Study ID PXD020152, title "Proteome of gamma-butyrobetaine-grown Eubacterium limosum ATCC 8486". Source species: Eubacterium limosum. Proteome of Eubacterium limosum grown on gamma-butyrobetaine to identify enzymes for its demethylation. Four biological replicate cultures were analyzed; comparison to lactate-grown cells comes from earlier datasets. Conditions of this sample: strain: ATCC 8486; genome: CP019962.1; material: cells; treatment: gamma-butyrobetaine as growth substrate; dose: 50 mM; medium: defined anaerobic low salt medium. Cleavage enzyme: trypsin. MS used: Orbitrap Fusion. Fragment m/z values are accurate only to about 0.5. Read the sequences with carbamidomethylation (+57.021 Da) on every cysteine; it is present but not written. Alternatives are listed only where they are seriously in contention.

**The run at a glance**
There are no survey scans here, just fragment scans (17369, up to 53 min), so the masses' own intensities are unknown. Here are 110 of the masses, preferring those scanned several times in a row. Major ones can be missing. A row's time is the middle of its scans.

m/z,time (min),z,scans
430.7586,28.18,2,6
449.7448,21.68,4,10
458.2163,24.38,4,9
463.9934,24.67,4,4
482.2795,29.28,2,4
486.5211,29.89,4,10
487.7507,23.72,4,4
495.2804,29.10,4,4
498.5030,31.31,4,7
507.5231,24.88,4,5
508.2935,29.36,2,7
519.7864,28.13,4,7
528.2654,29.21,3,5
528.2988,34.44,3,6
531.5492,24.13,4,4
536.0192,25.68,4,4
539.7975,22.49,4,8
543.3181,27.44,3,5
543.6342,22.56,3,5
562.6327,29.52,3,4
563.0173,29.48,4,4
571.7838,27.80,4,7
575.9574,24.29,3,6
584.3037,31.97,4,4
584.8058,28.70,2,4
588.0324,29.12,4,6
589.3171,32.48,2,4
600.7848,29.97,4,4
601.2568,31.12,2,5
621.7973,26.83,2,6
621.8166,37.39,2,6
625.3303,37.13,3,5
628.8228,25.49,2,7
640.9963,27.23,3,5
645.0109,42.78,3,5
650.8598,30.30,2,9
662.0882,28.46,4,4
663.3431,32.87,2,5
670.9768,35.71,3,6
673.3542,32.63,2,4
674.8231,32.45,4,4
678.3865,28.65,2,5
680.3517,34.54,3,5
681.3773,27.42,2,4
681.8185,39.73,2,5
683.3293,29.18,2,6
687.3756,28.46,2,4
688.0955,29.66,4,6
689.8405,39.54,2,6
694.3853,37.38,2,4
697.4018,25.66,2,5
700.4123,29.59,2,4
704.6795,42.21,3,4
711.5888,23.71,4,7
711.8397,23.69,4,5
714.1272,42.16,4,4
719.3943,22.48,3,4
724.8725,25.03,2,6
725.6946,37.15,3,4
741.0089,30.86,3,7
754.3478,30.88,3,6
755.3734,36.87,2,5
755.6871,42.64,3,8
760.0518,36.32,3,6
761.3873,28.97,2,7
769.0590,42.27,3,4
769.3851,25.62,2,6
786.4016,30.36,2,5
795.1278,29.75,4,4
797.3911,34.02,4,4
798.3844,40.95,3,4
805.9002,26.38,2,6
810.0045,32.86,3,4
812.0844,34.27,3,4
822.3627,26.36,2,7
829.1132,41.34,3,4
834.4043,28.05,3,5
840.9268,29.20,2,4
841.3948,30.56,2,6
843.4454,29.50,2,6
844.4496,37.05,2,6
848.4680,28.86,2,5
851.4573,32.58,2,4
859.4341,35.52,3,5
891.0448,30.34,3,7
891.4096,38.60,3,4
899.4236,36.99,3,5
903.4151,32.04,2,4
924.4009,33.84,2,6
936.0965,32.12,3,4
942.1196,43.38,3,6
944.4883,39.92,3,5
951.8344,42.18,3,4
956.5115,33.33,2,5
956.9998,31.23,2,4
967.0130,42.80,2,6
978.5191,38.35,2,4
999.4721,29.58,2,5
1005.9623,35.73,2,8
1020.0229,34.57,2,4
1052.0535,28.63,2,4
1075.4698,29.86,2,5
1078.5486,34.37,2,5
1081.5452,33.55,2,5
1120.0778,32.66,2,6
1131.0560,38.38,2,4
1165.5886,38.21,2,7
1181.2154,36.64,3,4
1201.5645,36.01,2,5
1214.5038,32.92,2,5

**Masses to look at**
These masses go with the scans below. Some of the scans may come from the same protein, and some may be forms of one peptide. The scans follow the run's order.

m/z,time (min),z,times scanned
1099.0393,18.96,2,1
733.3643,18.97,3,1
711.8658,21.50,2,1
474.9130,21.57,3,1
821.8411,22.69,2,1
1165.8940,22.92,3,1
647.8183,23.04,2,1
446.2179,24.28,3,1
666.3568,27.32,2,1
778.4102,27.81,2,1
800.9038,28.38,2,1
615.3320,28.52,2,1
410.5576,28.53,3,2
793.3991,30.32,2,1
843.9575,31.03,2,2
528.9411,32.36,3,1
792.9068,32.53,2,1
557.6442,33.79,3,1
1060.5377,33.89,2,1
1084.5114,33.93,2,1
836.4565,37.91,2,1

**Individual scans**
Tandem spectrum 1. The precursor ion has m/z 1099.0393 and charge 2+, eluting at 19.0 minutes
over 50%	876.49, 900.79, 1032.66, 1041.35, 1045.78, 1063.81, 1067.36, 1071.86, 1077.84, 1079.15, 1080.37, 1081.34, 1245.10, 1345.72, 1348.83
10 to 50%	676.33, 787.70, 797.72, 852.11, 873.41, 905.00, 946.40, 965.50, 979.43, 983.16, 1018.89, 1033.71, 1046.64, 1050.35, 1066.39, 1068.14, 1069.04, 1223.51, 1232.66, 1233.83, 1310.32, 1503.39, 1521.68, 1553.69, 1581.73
Proposed peptide: AEYACEQLEAGVSLETIVSK, fairly high, 90%
Protein: Uncharacterized protein (B2M23_11055, A0AAC9W3M9)
Identified fragments: 676.33 -> y6, 876.49 -> y8, 1032.66 -> y10, 1232.66 -> y12, 1345.72 -> y13, 1063.81 -> y19^2+, 852.11 -> b7, 965.50 -> b8, 1521.68 -> b14, 1066.39 -> a9, 873.41 -> y16-H2O^2+ or y16-NH3^2+, 1033.71 -> y10 isotope

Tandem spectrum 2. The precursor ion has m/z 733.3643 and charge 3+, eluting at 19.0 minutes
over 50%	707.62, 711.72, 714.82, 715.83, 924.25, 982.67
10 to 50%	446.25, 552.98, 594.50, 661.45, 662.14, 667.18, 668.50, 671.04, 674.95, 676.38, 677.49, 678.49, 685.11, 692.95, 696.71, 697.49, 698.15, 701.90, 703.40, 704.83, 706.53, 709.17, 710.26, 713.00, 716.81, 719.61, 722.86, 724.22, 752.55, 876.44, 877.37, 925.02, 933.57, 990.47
Proposed peptide: AEYACEQLEAGVSLETIVSK isolated at M+1, low, 60%
Protein: Uncharacterized protein (B2M23_11055, A0AAC9W3M9), if the peptide is right
Identified fragments: 446.25 -> y4, 676.38 -> y6, 876.44 -> y8, 724.22 -> b6, 661.45 -> b12^2+, 704.83 -> b13^2+, 982.67 -> b18^2+, 752.55 -> b14-H2O^2+, 877.37 -> y8 isotope

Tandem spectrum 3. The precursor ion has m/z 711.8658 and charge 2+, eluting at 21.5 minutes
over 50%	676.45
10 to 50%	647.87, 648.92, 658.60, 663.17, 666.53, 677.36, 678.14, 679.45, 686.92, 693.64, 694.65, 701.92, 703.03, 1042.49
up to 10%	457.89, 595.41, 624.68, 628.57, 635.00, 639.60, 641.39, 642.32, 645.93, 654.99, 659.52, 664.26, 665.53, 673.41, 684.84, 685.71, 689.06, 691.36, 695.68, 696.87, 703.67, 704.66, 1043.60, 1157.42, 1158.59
Proposed peptide: KHDPAEAADIVEK, fairly high, 90%
Protein: Uncharacterized protein (B2M23_11055, A0AAC9W3M9)
Identified fragments: 1042.49 -> y10, 1157.42 -> y11, 647.87 -> y12^2+, 1043.60 -> y10 isotope, 1158.59 -> y11 isotope

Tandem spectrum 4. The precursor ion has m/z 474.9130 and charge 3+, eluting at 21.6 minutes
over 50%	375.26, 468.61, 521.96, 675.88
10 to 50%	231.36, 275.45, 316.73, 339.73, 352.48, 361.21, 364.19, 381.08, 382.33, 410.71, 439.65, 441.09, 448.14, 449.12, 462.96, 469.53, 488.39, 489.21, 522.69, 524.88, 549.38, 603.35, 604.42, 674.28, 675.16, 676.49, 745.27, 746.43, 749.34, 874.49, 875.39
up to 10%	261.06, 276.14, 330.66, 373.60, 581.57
Proposed peptide: KHDPAEAADIVEK, high, 99%
Protein: Uncharacterized protein (B2M23_11055, A0AAC9W3M9)
Identified fragments: 276.14 -> y2, 375.26 -> y3, 488.39 -> y4, 603.35 -> y5, 674.28 -> y6, 745.27 -> y7, 373.60 -> y7^2+, 874.49 -> y8, 521.96 -> y10^2+, 381.08 -> b3, 549.38 -> b5, 275.45 -> b5^2+, 339.73 -> b6^2+, 749.34 -> b7, 410.71 -> b8^2+, 468.61 -> b9^2+, 524.88 -> b10^2+, 330.66 -> b6-H2O^2+, 364.19 -> b3-NH3 or y7-H2O^2+, 489.21 -> y4 isotope, 604.42 -> y5 isotope, 675.16 -> y6 isotope, 746.43 -> y7 isotope, 875.39 -> y8 isotope

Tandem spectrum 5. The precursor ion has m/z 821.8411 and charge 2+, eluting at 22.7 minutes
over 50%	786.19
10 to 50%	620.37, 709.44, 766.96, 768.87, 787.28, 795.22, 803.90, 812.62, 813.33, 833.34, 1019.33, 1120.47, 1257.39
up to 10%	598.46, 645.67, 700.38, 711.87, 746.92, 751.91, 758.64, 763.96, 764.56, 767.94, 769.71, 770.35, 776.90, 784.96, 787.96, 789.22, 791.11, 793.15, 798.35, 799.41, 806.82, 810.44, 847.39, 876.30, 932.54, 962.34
Proposed peptide: GPACHTGETSCFYR, high, 99%
Protein: Histidine biosynthesis bifunctional protein HisIE (hisI, A0AAC9QSN9)
Identified fragments: 833.34 -> y6, 962.34 -> y7, 1019.33 -> y8, 1120.47 -> y9, 1257.39 -> y10, 709.44 -> y11^2+, 620.37 -> y10-H2O^2+, 812.62 -> parent-H2O^2+

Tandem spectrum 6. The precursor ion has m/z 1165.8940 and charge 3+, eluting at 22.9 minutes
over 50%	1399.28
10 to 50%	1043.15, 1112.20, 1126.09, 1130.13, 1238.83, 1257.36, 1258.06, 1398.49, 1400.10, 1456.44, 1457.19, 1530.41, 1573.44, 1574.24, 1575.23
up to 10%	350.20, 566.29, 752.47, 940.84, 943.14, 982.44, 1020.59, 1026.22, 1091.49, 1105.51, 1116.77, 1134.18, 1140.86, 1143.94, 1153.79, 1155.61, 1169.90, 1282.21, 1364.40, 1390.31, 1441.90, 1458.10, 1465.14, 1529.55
Proposed peptide: YWSFDPSVDITVTVGDNVAEMDGFVHDIIPR isolated at M+1, fairly high, 90%
Protein: Uncharacterized protein (B2M23_11055, A0AAC9W3M9)
Identified fragments: 943.14 -> y17^2+, 1043.15 -> y19^2+, 1257.36 -> y23^2+, 1398.49 -> y26^2+, 1456.44 -> y27^2+, 1529.55 -> y28^2+, 1573.44 -> y29^2+, 350.20 -> b2, 982.44 -> b8, 1441.90 -> b26^2+, 1134.18 -> y21-H2O^2+, 566.29 -> b4-H2O, 1364.40 -> b25-H2O^2+

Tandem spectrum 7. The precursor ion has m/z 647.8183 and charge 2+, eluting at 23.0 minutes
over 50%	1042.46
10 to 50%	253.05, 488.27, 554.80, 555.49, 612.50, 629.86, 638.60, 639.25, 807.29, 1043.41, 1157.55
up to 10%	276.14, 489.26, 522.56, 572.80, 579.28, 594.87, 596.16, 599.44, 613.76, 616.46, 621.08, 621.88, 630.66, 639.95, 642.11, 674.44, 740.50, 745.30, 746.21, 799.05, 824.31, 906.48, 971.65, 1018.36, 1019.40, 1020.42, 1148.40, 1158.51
Against scan 4, this peptide measures about 128.10 Da lighter. Recurring here: that scan's y2, y4 and y7. Shifted by that mass: that scan's b3 to 253.05 (b2 here), b7 to 621.08 (b6 here).
Proposed peptide: HDPAEAADIVEK, high, 99%
Protein: Uncharacterized protein (B2M23_11055, A0AAC9W3M9)
Identified fragments: 276.14 -> y2, 488.27 -> y4, 745.30 -> y7, 1042.46 -> y10, 1157.55 -> y11, 579.28 -> y11^2+, 253.05 -> b2, 621.08 -> b6, 807.29 -> b8, 1019.40 -> b10, 1148.40 -> b11, 638.60 -> parent-H2O^2+, 1043.41 -> y10 isotope, 1158.51 -> y11 isotope

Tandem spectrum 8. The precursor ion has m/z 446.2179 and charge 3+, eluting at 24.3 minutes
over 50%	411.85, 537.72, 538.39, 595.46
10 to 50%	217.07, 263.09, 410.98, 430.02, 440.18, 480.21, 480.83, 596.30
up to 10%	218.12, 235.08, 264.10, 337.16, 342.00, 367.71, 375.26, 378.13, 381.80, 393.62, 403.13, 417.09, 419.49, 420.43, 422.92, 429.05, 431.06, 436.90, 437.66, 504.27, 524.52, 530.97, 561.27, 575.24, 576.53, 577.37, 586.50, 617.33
Proposed peptide: FDDDRIAEVEK, high, 99%
Protein: Uncharacterized protein (B2M23_11055, A0AAC9W3M9)
Identified fragments: 375.26 -> y3, 504.27 -> y4, 575.24 -> y5, 422.92 -> y7^2+, 480.21 -> y8^2+, 537.72 -> y9^2+, 595.46 -> y10^2+, 263.09 -> b2, 378.13 -> b3, 235.08 -> a2, 440.18 -> parent-H2O^3+

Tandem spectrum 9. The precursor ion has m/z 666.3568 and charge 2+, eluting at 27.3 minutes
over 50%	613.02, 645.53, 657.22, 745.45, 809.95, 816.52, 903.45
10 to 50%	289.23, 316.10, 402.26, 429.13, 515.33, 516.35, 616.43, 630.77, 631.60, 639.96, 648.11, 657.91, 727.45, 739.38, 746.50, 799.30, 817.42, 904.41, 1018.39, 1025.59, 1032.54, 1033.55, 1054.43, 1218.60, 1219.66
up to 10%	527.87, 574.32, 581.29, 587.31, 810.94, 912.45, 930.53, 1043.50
Proposed peptide: IGEESAETIIAAK, high, 99%
Protein: Histidine biosynthesis bifunctional protein HisIE (hisI, A0AAC9QSN9)
Identified fragments: 289.23 -> y3, 402.26 -> y4, 515.33 -> y5, 616.43 -> y6, 745.45 -> y7, 816.52 -> y8, 903.45 -> y9, 1032.54 -> y10, 581.29 -> y11^2+, 1218.60 -> y12, 429.13 -> b4, 587.31 -> b6, 930.53 -> b9, 1043.50 -> b10, 727.45 -> y7-H2O, 799.30 -> b8-H2O, 912.45 -> b9-H2O, 1025.59 -> b10-H2O, 657.22 -> parent-H2O^2+, 746.50 -> y7 isotope, 904.41 -> y9 isotope, 1033.55 -> y10 isotope

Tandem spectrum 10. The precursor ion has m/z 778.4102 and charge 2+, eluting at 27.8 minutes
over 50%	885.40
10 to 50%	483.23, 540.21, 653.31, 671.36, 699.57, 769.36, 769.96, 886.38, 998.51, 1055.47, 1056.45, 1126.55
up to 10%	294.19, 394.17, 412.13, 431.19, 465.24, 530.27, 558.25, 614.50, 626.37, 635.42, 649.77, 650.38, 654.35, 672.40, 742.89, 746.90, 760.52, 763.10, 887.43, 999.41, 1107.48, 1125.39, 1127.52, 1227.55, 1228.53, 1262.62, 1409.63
Proposed peptide: SAVATAGLPEEVHFK, high, 99%
Protein: Uncharacterized protein (B2M23_11055, A0AAC9W3M9)
Identified fragments: 294.19 -> y2, 431.19 -> y3, 530.27 -> y4, 885.40 -> y7, 998.51 -> y8, 1055.47 -> y9, 1126.55 -> y10, 1227.55 -> y11, 614.50 -> y11^2+, 649.77 -> y12^2+, 699.57 -> y13^2+, 558.25 -> b7, 671.36 -> b8, 1262.62 -> b13, 1409.63 -> b14, 412.13 -> b5-H2O, 483.23 -> b6-H2O, 540.21 -> b7-H2O, 653.31 -> b8-H2O, 1107.48 -> b12-H2O, 769.36 -> parent-H2O^2+, 672.40 -> b8 isotope, 886.38 -> y7 isotope, 999.41 -> y8 isotope, 1056.45 -> y9 isotope, 1127.52 -> y10 isotope

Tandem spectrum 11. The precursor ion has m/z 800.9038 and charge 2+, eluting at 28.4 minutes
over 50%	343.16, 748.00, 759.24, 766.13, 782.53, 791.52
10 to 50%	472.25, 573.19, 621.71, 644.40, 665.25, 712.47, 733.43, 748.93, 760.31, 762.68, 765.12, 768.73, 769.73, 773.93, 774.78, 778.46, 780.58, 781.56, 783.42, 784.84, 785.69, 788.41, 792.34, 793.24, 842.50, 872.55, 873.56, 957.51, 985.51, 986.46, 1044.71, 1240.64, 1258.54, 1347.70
Proposed peptide: GPVTNM(+15.99)LIDATEPAR, high, 99%
Protein: Uncharacterized protein (B2M23_11055, A0AAC9W3M9)
Identified fragments: 343.16 -> y3, 472.25 -> y4, 573.19 -> y5, 644.40 -> y6, 759.24 -> y7, 872.55 -> y8, 985.51 -> y9, 1347.70 -> y12, 842.50 -> b8, 957.51 -> b9, 1258.54 -> b12, 712.47 -> b7-NH3, 1240.64 -> b12-H2O, 791.52 -> parent-H2O^2+, 760.31 -> y7 isotope

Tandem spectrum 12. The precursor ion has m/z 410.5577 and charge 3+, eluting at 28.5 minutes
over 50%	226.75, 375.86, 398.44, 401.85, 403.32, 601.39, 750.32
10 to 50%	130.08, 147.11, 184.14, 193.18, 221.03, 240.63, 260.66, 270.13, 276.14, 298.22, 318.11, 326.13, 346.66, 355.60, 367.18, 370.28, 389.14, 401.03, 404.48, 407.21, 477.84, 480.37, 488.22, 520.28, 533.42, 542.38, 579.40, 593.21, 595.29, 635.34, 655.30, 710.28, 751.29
Proposed peptide: RLPIDDIMEK, high, 99%
Protein: Uncharacterized protein (B2M23_11055, A0AAC9W3M9)
Identified fragments: 147.11 -> y1, 276.14 -> y2, 407.21 -> y3, 520.28 -> y4, 260.66 -> y4^2+, 635.34 -> y5, 318.11 -> y5^2+, 750.32 -> y6, 375.86 -> y6^2+, 270.13 -> b2, 184.14 -> b3^2+, 480.37 -> b4, 240.63 -> b4^2+, 595.29 -> b5, 298.22 -> b5^2+, 710.28 -> b6, 355.60 -> b6^2+, 477.84 -> b8^2+, 542.38 -> b9^2+, 130.08 -> y1-NH3, 389.14 -> y3-H2O, 346.66 -> b6-H2O^2+, 403.32 -> b7-H2O^2+, 533.42 -> b9-H2O^2+, 751.29 -> y6 isotope

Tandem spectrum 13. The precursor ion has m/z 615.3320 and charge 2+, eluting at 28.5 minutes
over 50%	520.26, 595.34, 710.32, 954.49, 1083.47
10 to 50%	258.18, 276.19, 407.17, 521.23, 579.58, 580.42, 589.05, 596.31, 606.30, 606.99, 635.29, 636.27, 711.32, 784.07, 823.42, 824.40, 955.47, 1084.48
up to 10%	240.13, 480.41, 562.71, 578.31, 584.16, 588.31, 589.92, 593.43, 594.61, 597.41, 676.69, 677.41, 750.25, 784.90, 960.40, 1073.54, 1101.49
Same neutral mass as scan 12, at another charge and at about the same time. Recurring here: scan 12's b4, b5, b6, y2, y3, y4, y5 and y6.
Proposed peptide: RLPIDDIMEK, high, 99%
Protein: Uncharacterized protein (B2M23_11055, A0AAC9W3M9)
Identified fragments: 276.19 -> y2, 407.17 -> y3, 520.26 -> y4, 635.29 -> y5, 750.25 -> y6, 960.40 -> y8, 1073.54 -> y9, 480.41 -> b4, 595.34 -> b5, 710.32 -> b6, 823.42 -> b7, 954.49 -> b8, 1083.47 -> b9, 258.18 -> y2-H2O, 578.31 -> b5-NH3, 606.30 -> parent-H2O^2+, 521.23 -> y4 isotope, 596.31 -> b5 isotope, 636.27 -> y5 isotope, 711.32 -> b6 isotope, 824.40 -> b7 isotope, 955.47 -> b8 isotope, 1084.48 -> b9 isotope

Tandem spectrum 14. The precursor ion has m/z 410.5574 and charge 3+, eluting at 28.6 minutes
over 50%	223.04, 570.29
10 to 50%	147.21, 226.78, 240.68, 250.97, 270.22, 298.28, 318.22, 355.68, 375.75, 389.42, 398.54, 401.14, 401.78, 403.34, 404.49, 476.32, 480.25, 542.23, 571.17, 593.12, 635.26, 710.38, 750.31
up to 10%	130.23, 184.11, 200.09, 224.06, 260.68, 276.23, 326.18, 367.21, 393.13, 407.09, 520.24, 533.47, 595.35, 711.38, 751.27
The same precursor as scan 12 and at about the same time. Shared peaks include that scan's y2, y3, y4, y4^2+, y5, y5^2+, y6 and y6^2+.
Proposed peptide: RLPIDDIMEK, high, 99%
Protein: Uncharacterized protein (B2M23_11055, A0AAC9W3M9)
Identified fragments: 147.21 -> y1, 276.23 -> y2, 407.09 -> y3, 520.24 -> y4, 260.68 -> y4^2+, 635.26 -> y5, 318.22 -> y5^2+, 750.31 -> y6, 375.75 -> y6^2+, 270.22 -> b2, 367.21 -> b3, 184.11 -> b3^2+, 480.25 -> b4, 240.68 -> b4^2+, 595.35 -> b5, 298.28 -> b5^2+, 710.38 -> b6, 355.68 -> b6^2+, 542.23 -> b9^2+, 403.34 -> b7-H2O^2+, 533.47 -> b9-H2O^2+, 711.38 -> b6 isotope, 751.27 -> y6 isotope

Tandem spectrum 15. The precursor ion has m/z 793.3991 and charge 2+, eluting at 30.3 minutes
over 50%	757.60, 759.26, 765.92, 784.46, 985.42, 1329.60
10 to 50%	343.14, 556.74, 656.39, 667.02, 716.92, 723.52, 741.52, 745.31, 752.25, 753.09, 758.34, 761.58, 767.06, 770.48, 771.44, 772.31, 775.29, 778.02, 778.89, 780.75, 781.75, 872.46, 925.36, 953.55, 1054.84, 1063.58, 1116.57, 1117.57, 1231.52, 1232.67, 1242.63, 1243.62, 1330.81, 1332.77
Against scan 11, the neutral mass is about 15.01 Da lighter. Shared peaks include scan 11's y3, y7, y8 and y9. Moved by the same mass: scan 11's b12 to 1243.62, y12 to 1332.77.
Proposed peptide: GPVTN(+0.98)MLIDATEPAR, fairly high, 95%
Protein: Uncharacterized protein (B2M23_11055, A0AAC9W3M9)
Identified fragments: 343.14 -> y3, 759.26 -> y7, 872.46 -> y8, 985.42 -> y9, 1116.57 -> y10, 1231.52 -> y11, 1332.77 -> y12, 667.02 -> y12^2+, 1243.62 -> b12, 925.36 -> b9-NH3, 784.46 -> parent-H2O^2+, 1232.67 -> y11 isotope

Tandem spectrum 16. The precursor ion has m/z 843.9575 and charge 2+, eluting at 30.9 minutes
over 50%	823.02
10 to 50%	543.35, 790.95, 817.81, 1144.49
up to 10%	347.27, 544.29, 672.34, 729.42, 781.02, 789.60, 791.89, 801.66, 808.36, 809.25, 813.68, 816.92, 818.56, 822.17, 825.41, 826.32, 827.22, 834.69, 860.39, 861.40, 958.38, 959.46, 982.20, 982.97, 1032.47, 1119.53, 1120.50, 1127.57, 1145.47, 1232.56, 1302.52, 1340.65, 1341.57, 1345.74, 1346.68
Proposed peptide: NAGVLLSGM(+15.99)VGEPVSIK, high, 99%
Protein: Uncharacterized protein (B2M23_11055, A0AAC9W3M9)
Identified fragments: 347.27 -> y3, 543.35 -> y5, 672.34 -> y6, 729.42 -> y7, 1032.47 -> y10, 1119.53 -> y11, 1232.56 -> y12, 1345.74 -> y13, 1144.49 -> b12, 1340.65 -> b14, 1127.57 -> b12-NH3, 544.29 -> y5 isotope, 1120.50 -> y11 isotope, 1145.47 -> b12 isotope, 1341.57 -> b14 isotope, 1346.68 -> y13 isotope

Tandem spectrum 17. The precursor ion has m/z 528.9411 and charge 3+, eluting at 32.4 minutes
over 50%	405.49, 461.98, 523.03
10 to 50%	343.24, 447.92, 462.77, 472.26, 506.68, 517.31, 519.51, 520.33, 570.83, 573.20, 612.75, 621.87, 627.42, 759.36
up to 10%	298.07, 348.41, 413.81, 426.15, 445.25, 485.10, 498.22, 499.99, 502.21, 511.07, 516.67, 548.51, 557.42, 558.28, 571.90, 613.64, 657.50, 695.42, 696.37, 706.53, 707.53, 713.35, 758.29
Relative to scan 11, this peptide measures about 15.99 Da lighter. Shared peaks include scan 11's y3, y4, y5 and y7.
Proposed peptide: GPVTNMLIDATEPAR, fairly high, 90%
Protein: Uncharacterized protein (B2M23_11055, A0AAC9W3M9)
Identified fragments: 343.24 -> y3, 472.26 -> y4, 573.20 -> y5, 759.36 -> y7, 713.35 -> b7, 413.81 -> b8^2+, 506.68 -> b10^2+, 557.42 -> b11^2+, 621.87 -> b12^2+, 523.03 -> parent-H2O^3+

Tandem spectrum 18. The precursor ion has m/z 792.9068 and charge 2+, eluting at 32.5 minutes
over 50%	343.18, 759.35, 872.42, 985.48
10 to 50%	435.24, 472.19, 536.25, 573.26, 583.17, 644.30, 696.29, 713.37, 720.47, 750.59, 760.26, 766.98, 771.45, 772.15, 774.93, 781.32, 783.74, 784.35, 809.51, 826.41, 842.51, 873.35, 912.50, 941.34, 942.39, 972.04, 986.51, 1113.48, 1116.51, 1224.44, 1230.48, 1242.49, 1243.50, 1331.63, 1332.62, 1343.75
The same neutral mass as scan 17, in a different charge state and at about the same time. The peaks in common include that scan's b7, y3, y4, y5 and y7.
Proposed peptide: GPVTNMLIDATEPAR, high, 99%
Protein: Uncharacterized protein (B2M23_11055, A0AAC9W3M9)
Identified fragments: 343.18 -> y3, 472.19 -> y4, 573.26 -> y5, 644.30 -> y6, 759.35 -> y7, 872.42 -> y8, 985.48 -> y9, 1116.51 -> y10, 1230.48 -> y11, 1331.63 -> y12, 713.37 -> b7, 826.41 -> b8, 941.34 -> b9, 1113.48 -> b11, 1242.49 -> b12, 583.17 -> b6-NH3, 696.29 -> b7-NH3, 783.74 -> parent-H2O^2+, 760.26 -> y7 isotope, 873.35 -> y8 isotope, 986.51 -> y9 isotope, 1243.50 -> b12 isotope, 1332.62 -> y12 isotope

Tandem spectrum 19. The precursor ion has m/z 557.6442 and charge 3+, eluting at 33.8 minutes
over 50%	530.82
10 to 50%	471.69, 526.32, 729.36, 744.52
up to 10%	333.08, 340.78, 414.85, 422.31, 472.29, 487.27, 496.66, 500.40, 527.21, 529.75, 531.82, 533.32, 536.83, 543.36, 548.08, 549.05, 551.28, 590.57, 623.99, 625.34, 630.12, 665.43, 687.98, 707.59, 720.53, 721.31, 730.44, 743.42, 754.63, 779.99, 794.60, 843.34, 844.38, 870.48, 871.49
Proposed peptide: NAGVLLSGMVGEPVSIK, fairly high, 90%
Protein: Uncharacterized protein (B2M23_11055, A0AAC9W3M9)
Identified fragments: 729.36 -> y7, 414.85 -> y8^2+, 665.43 -> y13^2+, 743.42 -> y15^2+, 843.34 -> b9, 526.32 -> y5-NH3, 527.21 -> y5-NH3 isotope, 730.44 -> y7 isotope, 844.38 -> b9 isotope

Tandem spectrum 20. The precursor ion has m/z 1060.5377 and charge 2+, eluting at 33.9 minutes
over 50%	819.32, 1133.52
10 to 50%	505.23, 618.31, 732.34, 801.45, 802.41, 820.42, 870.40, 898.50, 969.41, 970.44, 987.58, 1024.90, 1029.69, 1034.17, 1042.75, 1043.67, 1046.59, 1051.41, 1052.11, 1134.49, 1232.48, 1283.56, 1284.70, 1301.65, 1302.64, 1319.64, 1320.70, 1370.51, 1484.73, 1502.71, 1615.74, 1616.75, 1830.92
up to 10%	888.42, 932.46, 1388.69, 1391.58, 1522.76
Proposed peptide: VISAVEMASVSNISNLTNDR, high, 99%
Protein: Uncharacterized protein (B2M23_11055, A0AAC9W3M9)
Identified fragments: 505.23 -> y4, 618.31 -> y5, 732.34 -> y6, 819.32 -> y7, 932.46 -> y8, 1046.59 -> y9, 1133.52 -> y10, 1232.48 -> y11, 1319.64 -> y12, 801.45 -> b8, 888.42 -> b9, 987.58 -> b10, 1301.65 -> b13, 1388.69 -> b14, 1502.71 -> b15, 1615.74 -> b16, 1830.92 -> b18, 870.40 -> b9-H2O, 969.41 -> b10-H2O, 1283.56 -> b13-H2O, 1484.73 -> b15-H2O, 1051.41 -> parent-H2O^2+, 820.42 -> y7 isotope, 970.44 -> b10-H2O isotope, 1134.49 -> y10 isotope, 1284.70 -> b13-H2O isotope, 1320.70 -> y12 isotope, 1616.75 -> b16 isotope

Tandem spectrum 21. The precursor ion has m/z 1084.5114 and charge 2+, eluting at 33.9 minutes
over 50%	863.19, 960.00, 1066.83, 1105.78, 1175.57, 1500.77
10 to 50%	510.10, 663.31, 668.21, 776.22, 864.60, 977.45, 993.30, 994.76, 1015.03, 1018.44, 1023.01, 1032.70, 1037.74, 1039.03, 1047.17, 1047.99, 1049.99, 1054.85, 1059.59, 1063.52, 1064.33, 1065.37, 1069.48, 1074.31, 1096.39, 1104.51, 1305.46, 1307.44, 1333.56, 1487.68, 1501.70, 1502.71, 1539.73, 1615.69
Proposed peptide: SACSFDPEVAQLSINTICR, fairly high, 90%
Protein: Uncharacterized protein (B2M23_11055, A0AAC9W3M9)
Identified fragments: 663.31 -> y5, 776.22 -> y6, 863.19 -> y7, 1104.51 -> y9, 1175.57 -> y10, 1500.77 -> y13, 1615.69 -> y14, 668.21 -> b6, 993.30 -> b9, 1064.33 -> b10, 1305.46 -> b12, 1487.68 -> b14-H2O, 1065.37 -> b10 isotope, 1501.70 -> y13 isotope

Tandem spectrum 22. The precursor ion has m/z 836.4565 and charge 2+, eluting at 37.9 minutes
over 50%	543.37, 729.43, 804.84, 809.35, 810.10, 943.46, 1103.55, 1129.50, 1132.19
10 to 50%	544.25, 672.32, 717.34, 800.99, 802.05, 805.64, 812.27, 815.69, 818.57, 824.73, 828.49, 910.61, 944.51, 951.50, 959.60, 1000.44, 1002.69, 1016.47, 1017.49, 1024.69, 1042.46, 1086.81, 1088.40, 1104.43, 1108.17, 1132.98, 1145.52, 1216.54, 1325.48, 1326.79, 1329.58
Against scan 16, this peptide measures about 15.00 Da lighter. The peaks in common include scan 16's y5, y6 and y7. Moved by the same mass: that scan's b12 to 1129.50, b14 to 1325.48.
Proposed peptide: N(+0.98)AGVLLSGMVGEPVSIK, fairly high, 95%
Protein: Uncharacterized protein (B2M23_11055, A0AAC9W3M9)
Identified fragments: 543.37 -> y5, 672.32 -> y6, 729.43 -> y7, 828.49 -> y8, 959.60 -> y9, 1016.47 -> y10, 1103.55 -> y11, 1216.54 -> y12, 1329.58 -> y13, 943.46 -> b10, 1000.44 -> b11, 1129.50 -> b12, 1325.48 -> b14, 544.25 -> y5 isotope, 944.51 -> b10 isotope, 1017.49 -> y10 isotope, 1104.43 -> y11 isotope

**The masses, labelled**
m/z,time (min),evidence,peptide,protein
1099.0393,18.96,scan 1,AEYACEQLEAGVSLETIVSK,Uncharacterized protein (A0AAC9W3M9)
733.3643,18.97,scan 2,AEYACEQLEAGVSLETIVSK isolated at M+1 (uncertain),"Uncharacterized protein (A0AAC9W3M9), if the peptide is right"
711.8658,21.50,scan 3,KHDPAEAADIVEK,Uncharacterized protein (A0AAC9W3M9)
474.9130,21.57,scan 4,KHDPAEAADIVEK,Uncharacterized protein (A0AAC9W3M9)
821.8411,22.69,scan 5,GPACHTGETSCFYR,hisI
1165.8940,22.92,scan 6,YWSFDPSVDITVTVGDNVAEMDGFVHDIIPR isolated at M+1,Uncharacterized protein (A0AAC9W3M9)
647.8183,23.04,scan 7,HDPAEAADIVEK,Uncharacterized protein (A0AAC9W3M9)
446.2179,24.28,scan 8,FDDDRIAEVEK,Uncharacterized protein (A0AAC9W3M9)
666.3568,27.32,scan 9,IGEESAETIIAAK,hisI
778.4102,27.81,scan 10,SAVATAGLPEEVHFK,Uncharacterized protein (A0AAC9W3M9)
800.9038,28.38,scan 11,GPVTNM(+15.99)LIDATEPAR,Uncharacterized protein (A0AAC9W3M9)
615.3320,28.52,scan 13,RLPIDDIMEK,Uncharacterized protein (A0AAC9W3M9)
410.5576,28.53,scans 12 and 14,RLPIDDIMEK,Uncharacterized protein (A0AAC9W3M9)
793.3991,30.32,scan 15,GPVTN(+0.98)MLIDATEPAR,Uncharacterized protein (A0AAC9W3M9)
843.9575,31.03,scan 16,NAGVLLSGM(+15.99)VGEPVSIK,Uncharacterized protein (A0AAC9W3M9)
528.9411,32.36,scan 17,GPVTNMLIDATEPAR,Uncharacterized protein (A0AAC9W3M9)
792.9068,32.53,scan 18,GPVTNMLIDATEPAR,Uncharacterized protein (A0AAC9W3M9)
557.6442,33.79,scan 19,NAGVLLSGMVGEPVSIK,Uncharacterized protein (A0AAC9W3M9)
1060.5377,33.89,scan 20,VISAVEMASVSNISNLTNDR,Uncharacterized protein (A0AAC9W3M9)
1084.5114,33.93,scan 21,SACSFDPEVAQLSINTICR,Uncharacterized protein (A0AAC9W3M9)
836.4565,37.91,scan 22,N(+0.98)AGVLLSGMVGEPVSIK,Uncharacterized protein (A0AAC9W3M9)

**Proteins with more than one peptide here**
- Scans 1, 3, 4, 6, 7, 8, 10, 11, 12, 13, 14, 15, 16, 17, 18, 19, 20, 21 and 22: 11 peptides of Uncharacterized protein (B2M23_11055, A0AAC9W3M9). These scans cover residues 9-28, 69-78, 261-275, 364-382, 390-404, 412-459, 477-507 and 552-564 of its 594 residues. Scan 2 may belong here too.
- Scans 5 and 9: 2 peptides of Histidine biosynthesis bifunctional protein HisIE (hisI, A0AAC9QSN9). These scans cover residues 90-103 and 154-166 of its 207 residues.